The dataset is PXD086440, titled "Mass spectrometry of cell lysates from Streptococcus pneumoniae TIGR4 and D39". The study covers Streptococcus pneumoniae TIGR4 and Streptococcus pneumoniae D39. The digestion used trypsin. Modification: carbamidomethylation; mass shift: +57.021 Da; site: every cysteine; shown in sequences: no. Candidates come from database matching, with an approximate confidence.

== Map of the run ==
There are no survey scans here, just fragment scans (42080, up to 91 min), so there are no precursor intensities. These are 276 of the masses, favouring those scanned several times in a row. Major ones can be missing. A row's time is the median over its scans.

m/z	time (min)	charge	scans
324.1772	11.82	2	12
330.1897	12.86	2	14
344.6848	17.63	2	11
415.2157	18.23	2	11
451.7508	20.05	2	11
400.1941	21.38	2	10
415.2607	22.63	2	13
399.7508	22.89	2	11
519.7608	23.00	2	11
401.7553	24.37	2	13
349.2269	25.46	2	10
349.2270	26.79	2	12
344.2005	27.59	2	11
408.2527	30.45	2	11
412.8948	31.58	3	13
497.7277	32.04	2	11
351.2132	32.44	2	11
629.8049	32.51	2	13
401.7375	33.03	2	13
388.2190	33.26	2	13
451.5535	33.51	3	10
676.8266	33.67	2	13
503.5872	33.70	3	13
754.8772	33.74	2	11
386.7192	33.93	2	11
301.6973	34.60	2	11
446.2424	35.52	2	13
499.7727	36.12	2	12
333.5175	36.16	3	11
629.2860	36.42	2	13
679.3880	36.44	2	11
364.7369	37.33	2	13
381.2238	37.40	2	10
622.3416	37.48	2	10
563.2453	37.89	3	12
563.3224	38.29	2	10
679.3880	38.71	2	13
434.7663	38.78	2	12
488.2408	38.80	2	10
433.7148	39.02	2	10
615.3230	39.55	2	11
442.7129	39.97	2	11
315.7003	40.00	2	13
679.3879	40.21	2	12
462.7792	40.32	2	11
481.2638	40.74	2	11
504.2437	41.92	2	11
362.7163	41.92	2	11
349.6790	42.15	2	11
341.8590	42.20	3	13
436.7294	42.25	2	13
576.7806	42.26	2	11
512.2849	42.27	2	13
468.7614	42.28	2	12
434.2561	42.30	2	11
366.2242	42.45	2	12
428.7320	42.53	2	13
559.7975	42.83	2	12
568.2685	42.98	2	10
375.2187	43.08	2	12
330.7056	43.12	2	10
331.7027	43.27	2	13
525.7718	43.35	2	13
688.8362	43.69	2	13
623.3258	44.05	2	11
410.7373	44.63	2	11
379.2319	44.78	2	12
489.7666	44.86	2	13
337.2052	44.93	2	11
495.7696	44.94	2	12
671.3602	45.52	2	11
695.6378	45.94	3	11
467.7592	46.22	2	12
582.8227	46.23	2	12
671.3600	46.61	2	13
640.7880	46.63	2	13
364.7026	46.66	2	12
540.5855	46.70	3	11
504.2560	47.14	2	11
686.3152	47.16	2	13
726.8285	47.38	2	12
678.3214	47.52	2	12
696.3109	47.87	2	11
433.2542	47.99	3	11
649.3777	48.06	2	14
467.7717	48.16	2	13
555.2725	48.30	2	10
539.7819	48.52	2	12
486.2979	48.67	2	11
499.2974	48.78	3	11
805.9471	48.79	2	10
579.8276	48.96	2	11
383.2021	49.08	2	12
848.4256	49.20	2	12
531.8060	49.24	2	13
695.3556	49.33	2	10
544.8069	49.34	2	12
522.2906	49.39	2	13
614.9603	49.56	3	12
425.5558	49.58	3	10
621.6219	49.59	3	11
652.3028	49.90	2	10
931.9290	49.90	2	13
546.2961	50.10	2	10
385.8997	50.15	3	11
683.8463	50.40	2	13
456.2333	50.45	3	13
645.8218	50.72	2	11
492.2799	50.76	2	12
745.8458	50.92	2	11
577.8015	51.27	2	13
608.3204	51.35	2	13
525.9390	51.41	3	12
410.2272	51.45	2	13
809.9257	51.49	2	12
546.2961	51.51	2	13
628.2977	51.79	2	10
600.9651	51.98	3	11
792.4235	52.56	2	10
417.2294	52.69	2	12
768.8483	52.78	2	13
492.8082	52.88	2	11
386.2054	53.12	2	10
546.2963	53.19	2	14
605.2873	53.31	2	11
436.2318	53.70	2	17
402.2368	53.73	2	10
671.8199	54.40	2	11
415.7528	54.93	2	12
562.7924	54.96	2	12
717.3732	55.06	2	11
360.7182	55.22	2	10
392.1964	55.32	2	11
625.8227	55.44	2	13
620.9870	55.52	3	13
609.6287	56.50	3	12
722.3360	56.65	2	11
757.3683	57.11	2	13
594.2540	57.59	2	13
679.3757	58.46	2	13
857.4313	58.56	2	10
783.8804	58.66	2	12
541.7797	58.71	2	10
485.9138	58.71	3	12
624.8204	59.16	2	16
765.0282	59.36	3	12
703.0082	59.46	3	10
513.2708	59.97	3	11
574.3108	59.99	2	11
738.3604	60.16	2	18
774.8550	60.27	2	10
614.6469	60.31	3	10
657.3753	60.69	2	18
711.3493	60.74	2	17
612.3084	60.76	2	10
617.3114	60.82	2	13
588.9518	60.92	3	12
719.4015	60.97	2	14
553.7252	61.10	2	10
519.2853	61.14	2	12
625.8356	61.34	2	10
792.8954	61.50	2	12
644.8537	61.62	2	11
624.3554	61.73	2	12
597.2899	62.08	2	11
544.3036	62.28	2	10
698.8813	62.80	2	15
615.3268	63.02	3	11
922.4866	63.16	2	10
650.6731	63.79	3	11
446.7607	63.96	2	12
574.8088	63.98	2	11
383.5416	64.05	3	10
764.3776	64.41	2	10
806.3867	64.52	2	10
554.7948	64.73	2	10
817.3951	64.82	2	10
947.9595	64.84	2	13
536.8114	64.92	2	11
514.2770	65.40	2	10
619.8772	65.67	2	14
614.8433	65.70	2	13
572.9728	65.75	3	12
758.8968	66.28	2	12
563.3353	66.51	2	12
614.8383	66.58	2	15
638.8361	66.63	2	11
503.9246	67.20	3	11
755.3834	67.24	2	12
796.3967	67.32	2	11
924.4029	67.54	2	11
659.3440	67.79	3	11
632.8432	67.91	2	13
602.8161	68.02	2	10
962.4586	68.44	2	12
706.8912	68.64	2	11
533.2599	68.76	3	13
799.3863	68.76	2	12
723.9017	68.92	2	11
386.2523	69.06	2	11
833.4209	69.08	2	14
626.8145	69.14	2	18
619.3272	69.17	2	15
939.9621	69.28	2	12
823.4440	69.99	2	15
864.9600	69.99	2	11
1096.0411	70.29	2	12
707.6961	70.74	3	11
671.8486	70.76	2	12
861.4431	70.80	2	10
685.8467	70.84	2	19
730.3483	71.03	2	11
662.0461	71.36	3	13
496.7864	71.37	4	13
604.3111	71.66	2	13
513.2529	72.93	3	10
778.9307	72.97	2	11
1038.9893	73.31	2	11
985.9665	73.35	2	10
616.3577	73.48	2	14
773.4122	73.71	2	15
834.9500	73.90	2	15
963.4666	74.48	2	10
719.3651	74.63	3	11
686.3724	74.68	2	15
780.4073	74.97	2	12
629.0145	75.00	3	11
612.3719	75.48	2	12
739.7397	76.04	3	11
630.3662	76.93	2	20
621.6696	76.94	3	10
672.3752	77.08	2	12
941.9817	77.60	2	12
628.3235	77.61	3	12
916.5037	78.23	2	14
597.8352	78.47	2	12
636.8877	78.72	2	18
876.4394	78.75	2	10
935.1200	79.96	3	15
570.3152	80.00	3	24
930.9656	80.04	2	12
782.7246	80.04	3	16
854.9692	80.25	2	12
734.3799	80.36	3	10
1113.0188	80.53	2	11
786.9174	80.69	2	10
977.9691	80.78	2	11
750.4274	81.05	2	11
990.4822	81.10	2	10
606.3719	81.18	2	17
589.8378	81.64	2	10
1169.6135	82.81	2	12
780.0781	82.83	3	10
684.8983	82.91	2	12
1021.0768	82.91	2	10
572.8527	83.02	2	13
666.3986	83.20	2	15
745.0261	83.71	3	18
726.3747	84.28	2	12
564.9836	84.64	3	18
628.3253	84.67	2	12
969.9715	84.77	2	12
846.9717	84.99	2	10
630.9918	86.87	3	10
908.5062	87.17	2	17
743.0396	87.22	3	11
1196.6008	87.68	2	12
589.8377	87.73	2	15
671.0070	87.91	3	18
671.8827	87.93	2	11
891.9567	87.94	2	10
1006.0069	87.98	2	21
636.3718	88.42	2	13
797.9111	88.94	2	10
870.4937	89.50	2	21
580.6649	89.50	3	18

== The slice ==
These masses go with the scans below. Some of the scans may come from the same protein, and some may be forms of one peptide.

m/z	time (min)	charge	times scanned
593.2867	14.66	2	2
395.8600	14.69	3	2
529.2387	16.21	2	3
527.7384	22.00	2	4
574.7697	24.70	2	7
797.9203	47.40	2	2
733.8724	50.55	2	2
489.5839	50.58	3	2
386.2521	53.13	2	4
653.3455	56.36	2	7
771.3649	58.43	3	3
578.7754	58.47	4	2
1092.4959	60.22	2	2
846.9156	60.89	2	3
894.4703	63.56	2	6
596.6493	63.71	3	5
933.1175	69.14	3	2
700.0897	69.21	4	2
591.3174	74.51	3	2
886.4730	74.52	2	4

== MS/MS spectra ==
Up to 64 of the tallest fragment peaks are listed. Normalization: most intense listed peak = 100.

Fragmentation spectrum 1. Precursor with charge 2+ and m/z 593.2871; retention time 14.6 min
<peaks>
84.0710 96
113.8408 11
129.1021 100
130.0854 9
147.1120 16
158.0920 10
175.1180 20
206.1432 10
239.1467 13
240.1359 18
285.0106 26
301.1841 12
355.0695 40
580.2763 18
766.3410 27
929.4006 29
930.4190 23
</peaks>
Peptide call: KQYGENYQR
Est. probability: 99%
Close rivals: nothing close
From: Foldase protein PrsA (prsA, Q04KU8)
Peaks accounted for: y1-NH3+ at 158.0920, y1+ at 175.1180, b2-H2O+ at 239.1467, b2-NH3+ at 240.1359, y4+ at 580.2763, y6+ at 766.3410, y7+ at 929.4006

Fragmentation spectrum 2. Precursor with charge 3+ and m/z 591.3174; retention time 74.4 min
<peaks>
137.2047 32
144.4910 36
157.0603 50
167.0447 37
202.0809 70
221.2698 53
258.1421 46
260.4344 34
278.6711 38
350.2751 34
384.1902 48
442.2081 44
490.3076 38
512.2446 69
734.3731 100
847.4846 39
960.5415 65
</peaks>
Peptide call: SNPSAQQVLLNMTIQK
Est. probability: 90%
Close rivals: nothing close
From: a variant or close relative of Foldase protein PrsA (prsA, Q04KU8)
Peaks accounted for: b2+ at 202.0809, y2-NH3+ at 258.1421, int. PSAQ at 384.1902, int. PSAQQ at 512.2446, y6+ at 734.3731, y7+ at 847.4846, y8+ at 960.5415

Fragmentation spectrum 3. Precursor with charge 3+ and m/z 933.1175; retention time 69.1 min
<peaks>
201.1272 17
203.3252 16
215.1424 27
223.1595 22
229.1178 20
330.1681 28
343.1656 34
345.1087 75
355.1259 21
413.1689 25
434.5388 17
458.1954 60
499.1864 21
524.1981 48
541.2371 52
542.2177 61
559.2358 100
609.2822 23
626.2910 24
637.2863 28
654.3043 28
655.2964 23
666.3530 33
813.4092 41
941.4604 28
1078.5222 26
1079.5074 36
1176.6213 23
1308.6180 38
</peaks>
Peptide call: GSEGADLISM(+15.99)KGDVITEHQFYEQVK
Est. probability: 60%
Close rivals: nothing close
From: Foldase protein PrsA (prsA, Q04KU8), if the peptide is right
Peaks accounted for: y5+ at 666.3530, y6+ at 813.4092, y7+ at 941.4604, y8+ at 1078.5222, y10+ at 1308.6180

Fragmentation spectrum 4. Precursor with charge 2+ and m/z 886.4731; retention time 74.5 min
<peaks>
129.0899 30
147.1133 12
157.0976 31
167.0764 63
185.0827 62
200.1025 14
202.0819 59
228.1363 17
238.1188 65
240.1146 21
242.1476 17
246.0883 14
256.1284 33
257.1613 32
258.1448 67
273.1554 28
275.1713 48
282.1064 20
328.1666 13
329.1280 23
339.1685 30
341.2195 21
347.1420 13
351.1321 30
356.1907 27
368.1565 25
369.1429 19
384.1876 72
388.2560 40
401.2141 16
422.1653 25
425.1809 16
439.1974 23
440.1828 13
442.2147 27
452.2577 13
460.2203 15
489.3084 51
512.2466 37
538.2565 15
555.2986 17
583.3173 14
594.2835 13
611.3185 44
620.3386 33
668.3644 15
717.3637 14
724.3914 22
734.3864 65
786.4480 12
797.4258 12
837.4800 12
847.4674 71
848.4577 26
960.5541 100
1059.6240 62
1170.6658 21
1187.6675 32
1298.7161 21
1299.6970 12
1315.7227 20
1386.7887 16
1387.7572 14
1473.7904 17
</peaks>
Same neutral mass as scan 2, at another charge and at about the same time. Shared peaks include that scan's b2+, y6+, y7+ and y8+.
Peptide call: SNPSAQQVLLNMTIQK
Est. probability: 99%
Close rivals: nothing close
From: a variant or close relative of Foldase protein PrsA (prsA, Q04KU8)
Peaks accounted for: y1+ at 147.1133, int. AQ at 200.1025, b2+ at 202.0819, int. QV at 228.1363, int. PSA-H2O at 238.1188, int. IQ at 242.1476, int. NM at 246.0883, int. PSA at 256.1284, y2-H2O+ at 257.1613, y2-NH3+ at 258.1448, y2+ at 275.1713, b3-NH3+ at 282.1064, int. QVL at 341.2195, int. QQV at 356.1907, b4-H2O+ at 368.1565, b4-NH3+ at 369.1429, int. PSAQ at 384.1876, y3+ at 388.2560, b5-H2O+ at 439.1974, b5-NH3+ at 440.1828, int. LNMT at 460.2203, y4+ at 489.3084, int. PSAQQ at 512.2466, int. PSAQQV at 611.3185, y5+ at 620.3386, y6-NH3+ at 717.3637, y6+ at 734.3864, y7+ at 847.4674, y8+ at 960.5541, y9+ at 1059.6240, y10-NH3+ at 1170.6658, y10+ at 1187.6675, y11-NH3+ at 1298.7161, y11+ at 1315.7227, y12+ at 1386.7887, y13+ at 1473.7904

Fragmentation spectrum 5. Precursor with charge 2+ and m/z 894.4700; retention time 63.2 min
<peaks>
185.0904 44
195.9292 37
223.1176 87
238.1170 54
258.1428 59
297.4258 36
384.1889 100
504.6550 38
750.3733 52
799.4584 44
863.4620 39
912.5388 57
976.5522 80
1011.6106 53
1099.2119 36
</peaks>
Relative to scan 4, this peptide measures about 15.99 Da heavier. Moved by the same mass: scan 4's y6+ to 750.3733, y7+ to 863.4620, y8+ to 976.5522.
Peptide call: SNPSAQQVLLNM(+15.99)TIQK
Est. probability: 60%
Close rivals: nothing close
From: a variant or close relative of Foldase protein PrsA (prsA, Q04KU8), if the peptide is right
Peaks accounted for: y2-NH3+ at 258.1428, int. PSAQ at 384.1889, y6+ at 750.3733, y7+ at 863.4620, y8+ at 976.5522

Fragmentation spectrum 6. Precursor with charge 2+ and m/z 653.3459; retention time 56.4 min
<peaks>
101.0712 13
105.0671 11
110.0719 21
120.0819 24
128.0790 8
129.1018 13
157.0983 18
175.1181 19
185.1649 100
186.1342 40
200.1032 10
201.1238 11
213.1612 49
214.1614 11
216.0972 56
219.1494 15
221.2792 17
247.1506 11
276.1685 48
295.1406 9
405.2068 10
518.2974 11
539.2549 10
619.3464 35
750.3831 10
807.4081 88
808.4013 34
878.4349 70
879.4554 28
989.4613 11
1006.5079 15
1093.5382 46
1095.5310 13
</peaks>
Peptide call: VLSQAGMTLETR
Est. probability: 99%
Close rivals: nothing close
From: Foldase protein PrsA (prsA, Q04KU8)
Peaks accounted for: imm. Q at 101.0712, y1+ at 175.1181, a2+ at 185.1649, int. QA at 200.1032, int. LS at 201.1238, b2+ at 213.1612, int. SQ at 216.0972, y2+ at 276.1685, y3+ at 405.2068, y4+ at 518.2974, y5+ at 619.3464, y6+ at 750.3831, y7+ at 807.4081, y8+ at 878.4349, y9+ at 1006.5079, y10+ at 1093.5382

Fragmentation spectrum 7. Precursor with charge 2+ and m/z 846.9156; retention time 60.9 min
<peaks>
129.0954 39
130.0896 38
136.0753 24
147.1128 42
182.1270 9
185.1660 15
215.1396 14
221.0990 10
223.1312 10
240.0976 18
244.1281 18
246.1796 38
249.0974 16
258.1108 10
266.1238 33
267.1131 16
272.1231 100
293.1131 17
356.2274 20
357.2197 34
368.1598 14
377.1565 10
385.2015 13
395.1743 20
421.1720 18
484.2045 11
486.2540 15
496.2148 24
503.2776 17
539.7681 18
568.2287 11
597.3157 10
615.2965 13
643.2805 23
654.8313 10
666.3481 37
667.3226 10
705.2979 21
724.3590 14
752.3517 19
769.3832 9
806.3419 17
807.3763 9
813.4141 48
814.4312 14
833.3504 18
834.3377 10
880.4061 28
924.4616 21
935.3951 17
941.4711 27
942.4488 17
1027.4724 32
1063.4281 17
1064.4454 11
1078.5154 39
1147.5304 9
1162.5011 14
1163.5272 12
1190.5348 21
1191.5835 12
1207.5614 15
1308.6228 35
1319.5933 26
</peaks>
Peptide call: GDVITEHQFYEQVK
Est. probability: 99%
Close rivals: nothing close
From: Foldase protein PrsA (prsA, Q04KU8)
Peaks accounted for: imm. Y at 136.0753, y1+ at 147.1128, int. IT at 215.1396, a3+ at 244.1281, y2+ at 246.1796, int. HQ at 266.1238, b3+ at 272.1231, int. YE at 293.1131, y3-H2O+ at 356.2274, y3-NH3+ at 357.2197, b4+ at 385.2015, int. YEQ at 421.1720, b5+ at 486.2540, int. TEHQ at 496.2148, y4+ at 503.2776, y8++ at 539.7681, b6+ at 615.2965, y5+ at 666.3481, a7+ at 724.3590, b7+ at 752.3517, y6+ at 813.4141, b8+ at 880.4061, y7-NH3+ at 924.4616, y7+ at 941.4711, b9+ at 1027.4724, y8+ at 1078.5154, b10+ at 1190.5348, y9+ at 1207.5614, y10+ at 1308.6228, b11+ at 1319.5933

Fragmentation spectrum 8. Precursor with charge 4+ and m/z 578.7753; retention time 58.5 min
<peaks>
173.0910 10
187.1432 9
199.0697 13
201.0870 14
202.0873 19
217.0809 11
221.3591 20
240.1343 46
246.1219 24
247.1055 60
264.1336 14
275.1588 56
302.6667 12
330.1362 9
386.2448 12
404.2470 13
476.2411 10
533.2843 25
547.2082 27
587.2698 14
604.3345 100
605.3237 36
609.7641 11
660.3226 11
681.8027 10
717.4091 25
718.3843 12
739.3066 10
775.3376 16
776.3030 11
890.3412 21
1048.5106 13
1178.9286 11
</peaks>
Peptide call: QYGSELDDKEVDDTIAEEKK
Est. probability: 90%
Close rivals: nothing close
From: Foldase protein PrsA (prsA, Q04KU8)
Peaks accounted for: int. AE-CO at 173.0910, int. SE-H2O at 199.0697, int. AE at 201.0870, int. SE at 217.0809, a2+ at 264.1336, y5++ at 302.6667, y3+ at 404.2470, y4+ at 533.2843, b5-H2O+ at 547.2082, y6+ at 717.4091, b7-NH3+ at 776.3030, b8-H2O+ at 890.3412, y9+ at 1048.5106

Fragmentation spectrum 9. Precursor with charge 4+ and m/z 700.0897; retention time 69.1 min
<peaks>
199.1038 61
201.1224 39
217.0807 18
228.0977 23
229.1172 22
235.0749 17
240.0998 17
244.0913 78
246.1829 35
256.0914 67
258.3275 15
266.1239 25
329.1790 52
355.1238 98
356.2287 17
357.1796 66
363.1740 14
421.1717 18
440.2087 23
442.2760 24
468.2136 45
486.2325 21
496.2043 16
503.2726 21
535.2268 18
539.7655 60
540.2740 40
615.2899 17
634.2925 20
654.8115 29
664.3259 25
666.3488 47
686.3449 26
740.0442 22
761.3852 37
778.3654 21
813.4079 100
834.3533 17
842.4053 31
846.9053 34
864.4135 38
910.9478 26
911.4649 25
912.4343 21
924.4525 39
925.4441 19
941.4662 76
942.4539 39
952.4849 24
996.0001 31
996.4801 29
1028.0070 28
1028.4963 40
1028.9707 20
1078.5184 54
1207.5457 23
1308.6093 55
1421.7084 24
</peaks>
Against scan 7, the neutral mass is about 1104.51 Da heavier. The peaks in common include scan 7's y4+, y5+, y6+, y7+, y8+, y8++, y9+ and y10+.
Peptide call: GSEGADLISM(+15.99)KGDVITEHQFYEQVK
Est. probability: 90%
Close rivals: nothing close
From: Foldase protein PrsA (prsA, Q04KU8)
Peaks accounted for: int. GAD at 244.0913, y2+ at 246.1829, b3-H2O+ at 256.0914, y3-H2O+ at 356.2287, int. YEQ at 421.1717, y4+ at 503.2726, y8++ at 539.7655, y10++ at 654.8115, y5+ at 666.3488, y6+ at 813.4079, y14++ at 846.9053, y15++ at 910.9478, y7-NH3+ at 924.4525, y7+ at 941.4662, y17++ at 1028.0070, y8+ at 1078.5184, y9+ at 1207.5457, y10+ at 1308.6093, y11+ at 1421.7084

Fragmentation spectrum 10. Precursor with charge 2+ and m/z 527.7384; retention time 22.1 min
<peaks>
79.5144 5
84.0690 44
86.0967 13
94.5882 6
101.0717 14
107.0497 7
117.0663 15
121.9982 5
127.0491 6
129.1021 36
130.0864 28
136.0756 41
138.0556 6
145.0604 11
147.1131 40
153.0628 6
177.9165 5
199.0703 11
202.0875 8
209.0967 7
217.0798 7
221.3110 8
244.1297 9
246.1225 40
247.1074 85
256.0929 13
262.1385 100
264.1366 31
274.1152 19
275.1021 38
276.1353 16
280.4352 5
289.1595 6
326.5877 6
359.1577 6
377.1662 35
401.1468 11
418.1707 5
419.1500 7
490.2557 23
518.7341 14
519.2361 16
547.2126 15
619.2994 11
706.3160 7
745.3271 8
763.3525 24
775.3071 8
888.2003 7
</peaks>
Peptide call: QYGSELDDK
Est. probability: 99%
Close rivals: nothing close
From: Foldase protein PrsA (prsA, Q04KU8)
Peaks accounted for: imm. L/I at 86.0967, a1+ at 101.0717, int. GS-CO at 117.0663, int. GS-H2O at 127.0491, y1-H2O+ at 129.1021, y1-NH3+ at 130.0864, imm. Y at 136.0756, int. GS at 145.0604, y1+ at 147.1131, y2-H2O+ at 244.1297, y2+ at 262.1385, a2+ at 264.1366, b2-H2O+ at 274.1152, b2-NH3+ at 275.1021, y3-H2O+ at 359.1577, y3+ at 377.1662, b4-H2O+ at 418.1707, b4-NH3+ at 419.1500, y4+ at 490.2557, precursor-H2O++ at 518.7341, precursor-H2O++ M+1 at 519.2361, b5-H2O+ at 547.2126, y5+ at 619.2994, y6+ at 706.3160, y7-H2O+ at 745.3271, y7+ at 763.3525

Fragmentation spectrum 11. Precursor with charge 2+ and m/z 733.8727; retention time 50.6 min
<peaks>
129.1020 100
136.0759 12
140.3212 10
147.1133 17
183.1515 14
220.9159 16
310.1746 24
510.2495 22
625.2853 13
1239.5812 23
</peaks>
Peptide call: KVAEAELTDEAYK
Est. probability: 90%
Close rivals: nothing close
From: Foldase protein PrsA (prsA, Q04KU8)
Peaks accounted for: y1-H2O+ at 129.1020, imm. Y at 136.0759, y1+ at 147.1133, y2+ at 310.1746, y4+ at 510.2495, y5+ at 625.2853, y11+ at 1239.5812

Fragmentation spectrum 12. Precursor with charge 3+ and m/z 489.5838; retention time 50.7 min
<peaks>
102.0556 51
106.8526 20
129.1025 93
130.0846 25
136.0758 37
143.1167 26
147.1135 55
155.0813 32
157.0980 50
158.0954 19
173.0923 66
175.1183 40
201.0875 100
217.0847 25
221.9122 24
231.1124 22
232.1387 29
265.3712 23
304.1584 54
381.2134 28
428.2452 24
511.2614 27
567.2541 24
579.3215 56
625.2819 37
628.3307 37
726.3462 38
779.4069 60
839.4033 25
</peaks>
Peptide call: KVAEAELTDEAYK
Est. probability: 90%
Close rivals: nothing close
From: Foldase protein PrsA (prsA, Q04KU8)
Peaks accounted for: imm. E at 102.0556, y1-H2O+ at 129.1025, y1-NH3+ at 130.0846, imm. Y at 136.0758, y1+ at 147.1135, y3+ at 381.2134, b4+ at 428.2452, y5+ at 625.2819, b6+ at 628.3307, y7+ at 839.4033

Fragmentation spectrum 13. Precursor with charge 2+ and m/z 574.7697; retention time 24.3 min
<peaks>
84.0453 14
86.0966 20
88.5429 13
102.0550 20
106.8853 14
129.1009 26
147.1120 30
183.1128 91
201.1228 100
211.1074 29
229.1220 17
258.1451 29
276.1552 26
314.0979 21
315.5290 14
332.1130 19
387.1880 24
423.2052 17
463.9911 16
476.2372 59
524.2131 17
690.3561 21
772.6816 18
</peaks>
Peptide call: EVDDTIAEEK
Est. probability: 99%
Close rivals: nothing close
From: Foldase protein PrsA (prsA, Q04KU8)
Peaks accounted for: imm. E-H2O at 84.0453, imm. L/I at 86.0966, a1+ at 102.0550, y1-H2O+ at 129.1009, y1+ at 147.1120, a2+ at 201.1228, b2-H2O+ at 211.1074, b2+ at 229.1220, y2-H2O+ at 258.1451, y2+ at 276.1552, y3-H2O+ at 387.1880, y4+ at 476.2372, y6+ at 690.3561

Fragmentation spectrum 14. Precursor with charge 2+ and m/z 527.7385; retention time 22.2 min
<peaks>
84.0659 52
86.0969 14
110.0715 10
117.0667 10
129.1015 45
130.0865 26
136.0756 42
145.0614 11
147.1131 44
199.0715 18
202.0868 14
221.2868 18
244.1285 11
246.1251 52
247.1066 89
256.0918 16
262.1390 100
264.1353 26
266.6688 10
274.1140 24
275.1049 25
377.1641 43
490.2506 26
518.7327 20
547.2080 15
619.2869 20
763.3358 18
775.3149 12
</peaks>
Same precursor as scan 10 and at about the same time. Recurring here: scan 10's y1+, y2+, y3+, y4+, y5+ and y7+.
Peptide call: QYGSELDDK
Est. probability: 99%
Close rivals: nothing close
From: Foldase protein PrsA (prsA, Q04KU8)
Peaks accounted for: imm. L/I at 86.0969, int. GS-CO at 117.0667, y1-H2O+ at 129.1015, y1-NH3+ at 130.0865, imm. Y at 136.0756, int. GS at 145.0614, y1+ at 147.1131, y2-H2O+ at 244.1285, y2+ at 262.1390, a2+ at 264.1353, b2-H2O+ at 274.1140, b2-NH3+ at 275.1049, y3+ at 377.1641, y4+ at 490.2506, precursor-H2O++ at 518.7327, b5-H2O+ at 547.2080, y5+ at 619.2869, y7+ at 763.3358, b7-H2O+ at 775.3149

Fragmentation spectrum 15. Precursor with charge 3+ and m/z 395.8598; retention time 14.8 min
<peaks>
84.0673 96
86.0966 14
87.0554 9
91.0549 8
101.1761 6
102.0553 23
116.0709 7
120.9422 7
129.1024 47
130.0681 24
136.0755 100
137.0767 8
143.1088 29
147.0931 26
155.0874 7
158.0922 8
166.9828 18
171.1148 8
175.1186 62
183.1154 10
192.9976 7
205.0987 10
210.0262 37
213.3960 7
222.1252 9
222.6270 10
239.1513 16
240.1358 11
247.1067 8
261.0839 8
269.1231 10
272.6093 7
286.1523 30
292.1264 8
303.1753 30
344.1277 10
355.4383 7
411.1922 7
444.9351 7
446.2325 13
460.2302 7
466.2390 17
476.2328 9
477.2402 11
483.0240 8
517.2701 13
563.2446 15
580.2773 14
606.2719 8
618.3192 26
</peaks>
Peptide call: KQYGENYQR
Est. probability: 99%
Close rivals: nothing close
From: Foldase protein PrsA (prsA, Q04KU8)
Peaks accounted for: imm. N at 87.0554, imm. E at 102.0553, imm. Y at 136.0755, y1-NH3+ at 158.0922, y1+ at 175.1186, b2-H2O+ at 239.1513, b2-NH3+ at 240.1358, y2-NH3+ at 286.1523, y2+ at 303.1753, y3+ at 466.2390, b4+ at 477.2402, y4-NH3+ at 563.2446, y4+ at 580.2773, b5+ at 606.2719

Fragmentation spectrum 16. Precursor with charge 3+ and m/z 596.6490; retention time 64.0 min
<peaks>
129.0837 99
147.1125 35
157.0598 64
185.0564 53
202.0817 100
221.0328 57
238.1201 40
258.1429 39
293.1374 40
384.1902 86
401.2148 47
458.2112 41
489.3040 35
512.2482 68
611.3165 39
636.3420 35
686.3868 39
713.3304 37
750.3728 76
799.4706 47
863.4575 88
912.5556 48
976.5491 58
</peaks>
Relative to scan 4, this peptide measures about 15.99 Da heavier. Shared peaks include scan 4's b2+, y1+ and y4+. Shifted by that mass: scan 4's y5+ to 636.3420, y6+ to 750.3728, y7+ to 863.4575, y8+ to 976.5491.
Peptide call: SNPSAQQVLLNM(+15.99)TIQK
Est. probability: 99%
Close rivals: nothing close
From: a variant or close relative of Foldase protein PrsA (prsA, Q04KU8)
Peaks accounted for: y1+ at 147.1125, b2-NH3+ at 185.0564, b2+ at 202.0817, y2-NH3+ at 258.1429, int. PSAQ at 384.1902, y4+ at 489.3040, int. PSAQQ at 512.2482, int. PSAQQV at 611.3165, y5+ at 636.3420, y6-CH4SO+ at 686.3868, b7+ at 713.3304, y6+ at 750.3728, y7-CH4SO+ at 799.4706, y7+ at 863.4575, y8-CH4SO+ at 912.5556, y8+ at 976.5491

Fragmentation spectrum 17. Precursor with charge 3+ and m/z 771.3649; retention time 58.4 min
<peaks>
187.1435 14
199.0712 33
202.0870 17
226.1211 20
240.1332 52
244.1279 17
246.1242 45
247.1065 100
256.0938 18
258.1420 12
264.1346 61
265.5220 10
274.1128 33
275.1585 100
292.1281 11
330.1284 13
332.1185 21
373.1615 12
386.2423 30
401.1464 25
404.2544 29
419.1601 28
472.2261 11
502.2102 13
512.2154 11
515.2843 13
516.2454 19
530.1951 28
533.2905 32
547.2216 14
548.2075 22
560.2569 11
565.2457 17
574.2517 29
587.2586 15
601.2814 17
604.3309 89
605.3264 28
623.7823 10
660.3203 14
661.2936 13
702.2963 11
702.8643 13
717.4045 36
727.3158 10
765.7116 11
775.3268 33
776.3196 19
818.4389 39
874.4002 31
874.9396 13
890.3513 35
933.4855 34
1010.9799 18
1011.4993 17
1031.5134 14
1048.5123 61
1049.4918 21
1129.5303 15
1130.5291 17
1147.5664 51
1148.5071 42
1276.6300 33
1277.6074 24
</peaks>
The same neutral mass as scan 8, in a different charge state and at about the same time. The peaks in common include scan 8's y3+, y4+, y6+ and y9+.
Peptide call: QYGSELDDKEVDDTIAEEKK
Est. probability: 99%
Close rivals: nothing close
From: Foldase protein PrsA (prsA, Q04KU8)
Peaks accounted for: int. DK at 244.1279, y4-H2O++ at 258.1420, a2+ at 264.1346, b2+ at 292.1281, int. VDD at 330.1284, b3-NH3+ at 332.1185, y3-H2O+ at 386.2423, y3+ at 404.2544, b4-NH3+ at 419.1601, y4-H2O+ at 515.2843, y9-NH3++ at 516.2454, y4+ at 533.2905, b5-H2O+ at 547.2216, b5-NH3+ at 548.2075, b10-H2O++ at 574.2517, y5+ at 604.3309, b11-H2O++ at 623.7823, b6-NH3+ at 661.2936, y12++ at 702.8643, y6+ at 717.4045, b7-H2O+ at 775.3268, b7-NH3+ at 776.3196, b8-H2O+ at 890.3513, y8+ at 933.4855, y18++ at 1010.9799, y9+ at 1048.5123, y10+ at 1147.5664, y11+ at 1276.6300

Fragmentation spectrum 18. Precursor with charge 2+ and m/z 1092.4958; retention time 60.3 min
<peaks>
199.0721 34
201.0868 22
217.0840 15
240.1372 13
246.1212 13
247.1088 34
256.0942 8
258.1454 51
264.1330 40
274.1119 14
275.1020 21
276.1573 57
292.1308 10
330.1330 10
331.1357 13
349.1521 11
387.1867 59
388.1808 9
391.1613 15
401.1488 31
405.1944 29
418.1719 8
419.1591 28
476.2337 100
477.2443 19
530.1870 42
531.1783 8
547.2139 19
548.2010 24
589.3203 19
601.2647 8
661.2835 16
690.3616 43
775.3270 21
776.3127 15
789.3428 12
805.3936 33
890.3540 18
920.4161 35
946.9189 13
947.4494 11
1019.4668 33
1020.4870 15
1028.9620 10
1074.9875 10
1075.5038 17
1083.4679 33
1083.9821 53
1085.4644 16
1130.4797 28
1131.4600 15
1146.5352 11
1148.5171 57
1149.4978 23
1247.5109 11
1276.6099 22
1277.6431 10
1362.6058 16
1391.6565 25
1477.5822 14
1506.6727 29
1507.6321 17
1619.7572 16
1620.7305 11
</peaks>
Against scan 8, the neutral mass is about 128.10 Da lighter. Shifted by that mass: scan 8's y3+ to 276.1573 (y2+ here), y4+ to 405.1944 (y3+ here), y6+ to 589.3203 (y5+ here), y9+ to 920.4161 (y8+ here).
Peptide call: QYGSELDDKEVDDTIAEEK
Est. probability: 99%
Close rivals: nothing close
From: Foldase protein PrsA (prsA, Q04KU8)
Peaks accounted for: int. AE at 201.0868, y2-H2O+ at 258.1454, a2+ at 264.1330, b2-NH3+ at 275.1020, y2+ at 276.1573, b2+ at 292.1308, b3-H2O+ at 331.1357, b3+ at 349.1521, y3-H2O+ at 387.1867, y3+ at 405.1944, b4-H2O+ at 418.1719, b4-NH3+ at 419.1591, y4+ at 476.2337, b5-H2O+ at 547.2139, b5-NH3+ at 548.2010, y5+ at 589.3203, b6-NH3+ at 661.2835, y6+ at 690.3616, b7-H2O+ at 775.3270, b7-NH3+ at 776.3127, b14-H2O++ at 789.3428, y7+ at 805.3936, b8-H2O+ at 890.3540, y8+ at 920.4161, y17++ at 946.9189, y18-H2O++ at 1019.4668, precursor-NH3++ at 1083.9821, y10+ at 1148.5171, y11+ at 1276.6099, y12+ at 1391.6565, b13-NH3+ at 1477.5822, y13+ at 1506.6727, y14+ at 1619.7572

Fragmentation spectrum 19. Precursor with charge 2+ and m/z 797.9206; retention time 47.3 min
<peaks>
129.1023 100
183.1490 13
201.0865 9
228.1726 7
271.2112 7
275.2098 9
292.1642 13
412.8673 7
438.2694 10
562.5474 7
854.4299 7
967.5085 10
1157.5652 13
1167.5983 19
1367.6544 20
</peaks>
Compared with scan 11, the neutral mass is about 128.10 Da heavier. Moved by the same mass: that scan's y1+ to 275.2098 (y2+ here), y2+ to 438.2694 (y3+ here), y11+ to 1367.6544 (y12+ here).
Peptide call: KVAEAELTDEAYKK
Est. probability: 90%
Close rivals: nothing close
From: Foldase protein PrsA (prsA, Q04KU8)
Peaks accounted for: y1-H2O+ at 129.1023, int. AE at 201.0865, b2+ at 228.1726, a3+ at 271.2112, y2+ at 275.2098, int. YK at 292.1642, y3+ at 438.2694, y7+ at 854.4299, y8+ at 967.5085, b11+ at 1157.5652, y10+ at 1167.5983, y12+ at 1367.6544

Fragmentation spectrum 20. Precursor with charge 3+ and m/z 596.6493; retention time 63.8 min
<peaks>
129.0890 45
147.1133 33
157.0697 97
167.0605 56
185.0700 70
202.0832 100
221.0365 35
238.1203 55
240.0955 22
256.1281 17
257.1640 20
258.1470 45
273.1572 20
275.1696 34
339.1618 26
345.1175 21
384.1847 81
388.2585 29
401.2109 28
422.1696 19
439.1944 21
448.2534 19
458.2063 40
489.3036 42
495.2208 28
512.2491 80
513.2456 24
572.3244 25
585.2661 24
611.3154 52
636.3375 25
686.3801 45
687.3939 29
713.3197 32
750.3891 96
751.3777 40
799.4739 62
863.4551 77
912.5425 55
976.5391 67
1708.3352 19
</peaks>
The same precursor as scan 16 and at about the same time. Shared peaks include scan 16's b2+, b7+, y1+, y4+, y5+, y6+, y7+ and y8+.
Peptide call: SNPSAQQVLLNM(+15.99)TIQK
Est. probability: 99%
Close rivals: nothing close
From: a variant or close relative of Foldase protein PrsA (prsA, Q04KU8)
Peaks accounted for: y1+ at 147.1133, b2+ at 202.0832, int. PSA-H2O at 238.1203, int. PSA at 256.1281, y2-NH3+ at 258.1470, y2+ at 275.1696, y3+ at 388.2585, b5-H2O+ at 439.1944, y4+ at 489.3036, int. PSAQQ at 512.2491, b6+ at 585.2661, int. PSAQQV at 611.3154, y5+ at 636.3375, y6-CH4SO+ at 686.3801, b7+ at 713.3197, y6+ at 750.3891, y7+ at 863.4551, y8+ at 976.5391

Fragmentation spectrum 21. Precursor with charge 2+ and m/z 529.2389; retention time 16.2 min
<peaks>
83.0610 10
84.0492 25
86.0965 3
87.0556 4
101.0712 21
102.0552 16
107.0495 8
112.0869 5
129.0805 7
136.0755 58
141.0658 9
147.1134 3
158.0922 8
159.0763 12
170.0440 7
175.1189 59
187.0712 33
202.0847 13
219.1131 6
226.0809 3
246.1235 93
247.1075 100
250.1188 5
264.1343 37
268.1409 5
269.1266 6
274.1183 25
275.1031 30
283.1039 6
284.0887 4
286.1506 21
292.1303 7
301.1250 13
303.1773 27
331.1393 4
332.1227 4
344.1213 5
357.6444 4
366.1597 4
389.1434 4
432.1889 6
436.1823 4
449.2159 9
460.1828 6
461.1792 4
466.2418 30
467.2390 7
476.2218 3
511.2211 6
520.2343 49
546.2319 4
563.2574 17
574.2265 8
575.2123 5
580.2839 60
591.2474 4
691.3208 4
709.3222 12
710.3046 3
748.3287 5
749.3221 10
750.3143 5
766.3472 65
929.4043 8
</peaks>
Against scan 15, the neutral mass is about 128.09 Da lighter. Shared peaks include that scan's y1+, y2+, y3+ and y4+.
Peptide call: QYGENYQR
Est. probability: 99%
Close rivals: nothing close
From: Foldase protein PrsA (prsA, Q04KU8)
Peaks accounted for: imm. N at 87.0556, a1+ at 101.0712, imm. E at 102.0552, imm. R-NH3 at 112.0869, imm. Y at 136.0755, y1-NH3+ at 158.0922, int. GE-CO at 159.0763, y1+ at 175.1189, int. GE at 187.0712, a2+ at 264.1343, b2-H2O+ at 274.1183, b2-NH3+ at 275.1031, y2-NH3+ at 286.1506, b2+ at 292.1303, y2+ at 303.1773, b3-H2O+ at 331.1393, b3-NH3+ at 332.1227, y3-NH3+ at 449.2159, b4-H2O+ at 460.1828, y3+ at 466.2418, precursor-H2O++ at 520.2343, y4-NH3+ at 563.2574, b5-H2O+ at 574.2265, b5-NH3+ at 575.2123, y4+ at 580.2839, y5-H2O+ at 691.3208, y5+ at 709.3222, y6-H2O+ at 748.3287, y6-NH3+ at 749.3221, y6+ at 766.3472, y7+ at 929.4043

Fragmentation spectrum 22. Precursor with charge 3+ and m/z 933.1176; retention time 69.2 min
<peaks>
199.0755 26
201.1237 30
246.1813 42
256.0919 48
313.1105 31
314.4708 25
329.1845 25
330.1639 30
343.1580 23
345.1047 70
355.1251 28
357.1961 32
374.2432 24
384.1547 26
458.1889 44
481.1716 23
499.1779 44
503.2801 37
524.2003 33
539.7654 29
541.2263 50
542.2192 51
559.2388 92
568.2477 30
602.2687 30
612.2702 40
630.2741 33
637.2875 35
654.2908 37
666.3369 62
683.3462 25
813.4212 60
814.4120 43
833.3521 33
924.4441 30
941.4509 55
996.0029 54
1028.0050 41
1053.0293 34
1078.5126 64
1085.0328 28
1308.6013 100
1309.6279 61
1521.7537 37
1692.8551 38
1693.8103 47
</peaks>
Same neutral mass as scan 9, in a different charge state and at about the same time. Recurring here: that scan's y2+, y4+, y5+, y6+, y8+, y8++, y10+ and y17++.
Peptide call: GSEGADLISM(+15.99)KGDVITEHQFYEQVK
Est. probability: 90%
Close rivals: nothing close
From: Foldase protein PrsA (prsA, Q04KU8)
Peaks accounted for: y2+ at 246.1813, b3-H2O+ at 256.0919, b4-H2O+ at 313.1105, y3+ at 374.2432, b5-H2O+ at 384.1547, b6-H2O+ at 499.1779, y4+ at 503.2801, y8++ at 539.7654, b7-H2O+ at 612.2702, b7+ at 630.2741, y5+ at 666.3369, y6+ at 813.4212, y7-NH3+ at 924.4441, y17-CH4SO++ at 996.0029, y17++ at 1028.0050, y8+ at 1078.5126, y10+ at 1308.6013, y14+ at 1692.8551

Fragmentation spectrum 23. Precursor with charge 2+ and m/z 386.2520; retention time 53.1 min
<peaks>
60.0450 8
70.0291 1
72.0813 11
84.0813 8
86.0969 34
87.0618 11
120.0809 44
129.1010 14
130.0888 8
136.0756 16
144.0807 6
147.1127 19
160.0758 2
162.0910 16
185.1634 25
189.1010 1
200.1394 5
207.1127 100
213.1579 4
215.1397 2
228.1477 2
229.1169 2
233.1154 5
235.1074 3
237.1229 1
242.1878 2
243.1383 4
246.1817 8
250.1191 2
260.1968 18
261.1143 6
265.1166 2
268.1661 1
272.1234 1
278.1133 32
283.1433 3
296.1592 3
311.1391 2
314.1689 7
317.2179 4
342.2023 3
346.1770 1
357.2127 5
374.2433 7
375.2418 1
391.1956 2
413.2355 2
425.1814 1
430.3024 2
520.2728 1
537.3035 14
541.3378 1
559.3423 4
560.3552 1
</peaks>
Peptide call: LVELAVK
Est. probability: 95%
Close rivals: nothing close
From: Foldase protein PrsA (prsA, Q04KU8)
Peaks accounted for: imm. V at 72.0813, imm. K-NH3 at 84.0813, imm. L/I at 86.0969, y1-H2O+ at 129.1010, y1+ at 147.1127, a2+ at 185.1634, b2+ at 213.1579, y2+ at 246.1817, int. ELA-H2O at 296.1592, int. ELA at 314.1689, y3+ at 317.2179, b3+ at 342.2023, y4+ at 430.3024, y5-H2O+ at 541.3378, y5+ at 559.3423

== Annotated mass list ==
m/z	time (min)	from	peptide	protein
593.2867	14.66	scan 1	KQYGENYQR	prsA
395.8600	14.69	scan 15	KQYGENYQR	prsA
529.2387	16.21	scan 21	QYGENYQR	prsA
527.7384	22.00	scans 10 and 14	QYGSELDDK	prsA
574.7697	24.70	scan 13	EVDDTIAEEK	prsA
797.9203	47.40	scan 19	KVAEAELTDEAYKK	prsA
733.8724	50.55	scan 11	KVAEAELTDEAYK	prsA
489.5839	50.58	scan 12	KVAEAELTDEAYK	prsA
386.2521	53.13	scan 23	LVELAVK	prsA
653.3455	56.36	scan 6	VLSQAGMTLETR	prsA
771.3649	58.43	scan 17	QYGSELDDKEVDDTIAEEKK	prsA
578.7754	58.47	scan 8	QYGSELDDKEVDDTIAEEKK	prsA
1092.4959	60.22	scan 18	QYGSELDDKEVDDTIAEEK	prsA
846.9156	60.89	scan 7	GDVITEHQFYEQVK	prsA
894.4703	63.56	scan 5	SNPSAQQVLLNM(+15.99)TIQK (uncertain)	a variant or close relative of prsA, if the peptide is right
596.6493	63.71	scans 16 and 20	SNPSAQQVLLNM(+15.99)TIQK	a variant or close relative of prsA
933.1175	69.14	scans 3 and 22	GSEGADLISM(+15.99)KGDVITEHQFYEQVK	prsA
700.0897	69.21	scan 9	GSEGADLISM(+15.99)KGDVITEHQFYEQVK	prsA
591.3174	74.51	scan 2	SNPSAQQVLLNMTIQK	a variant or close relative of prsA
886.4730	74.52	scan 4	SNPSAQQVLLNMTIQK	a variant or close relative of prsA

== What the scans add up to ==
- Scans 1, 2, 4, 6, 7, 8, 9, 10, 11, 12, 13, 14, 15, 16, 17, 18, 19, 20, 21, 22 and 23: 13 peptides of Foldase protein PrsA (prsA, Q04KU8) or of its close relatives. Scans 3 and 5 may belong here too.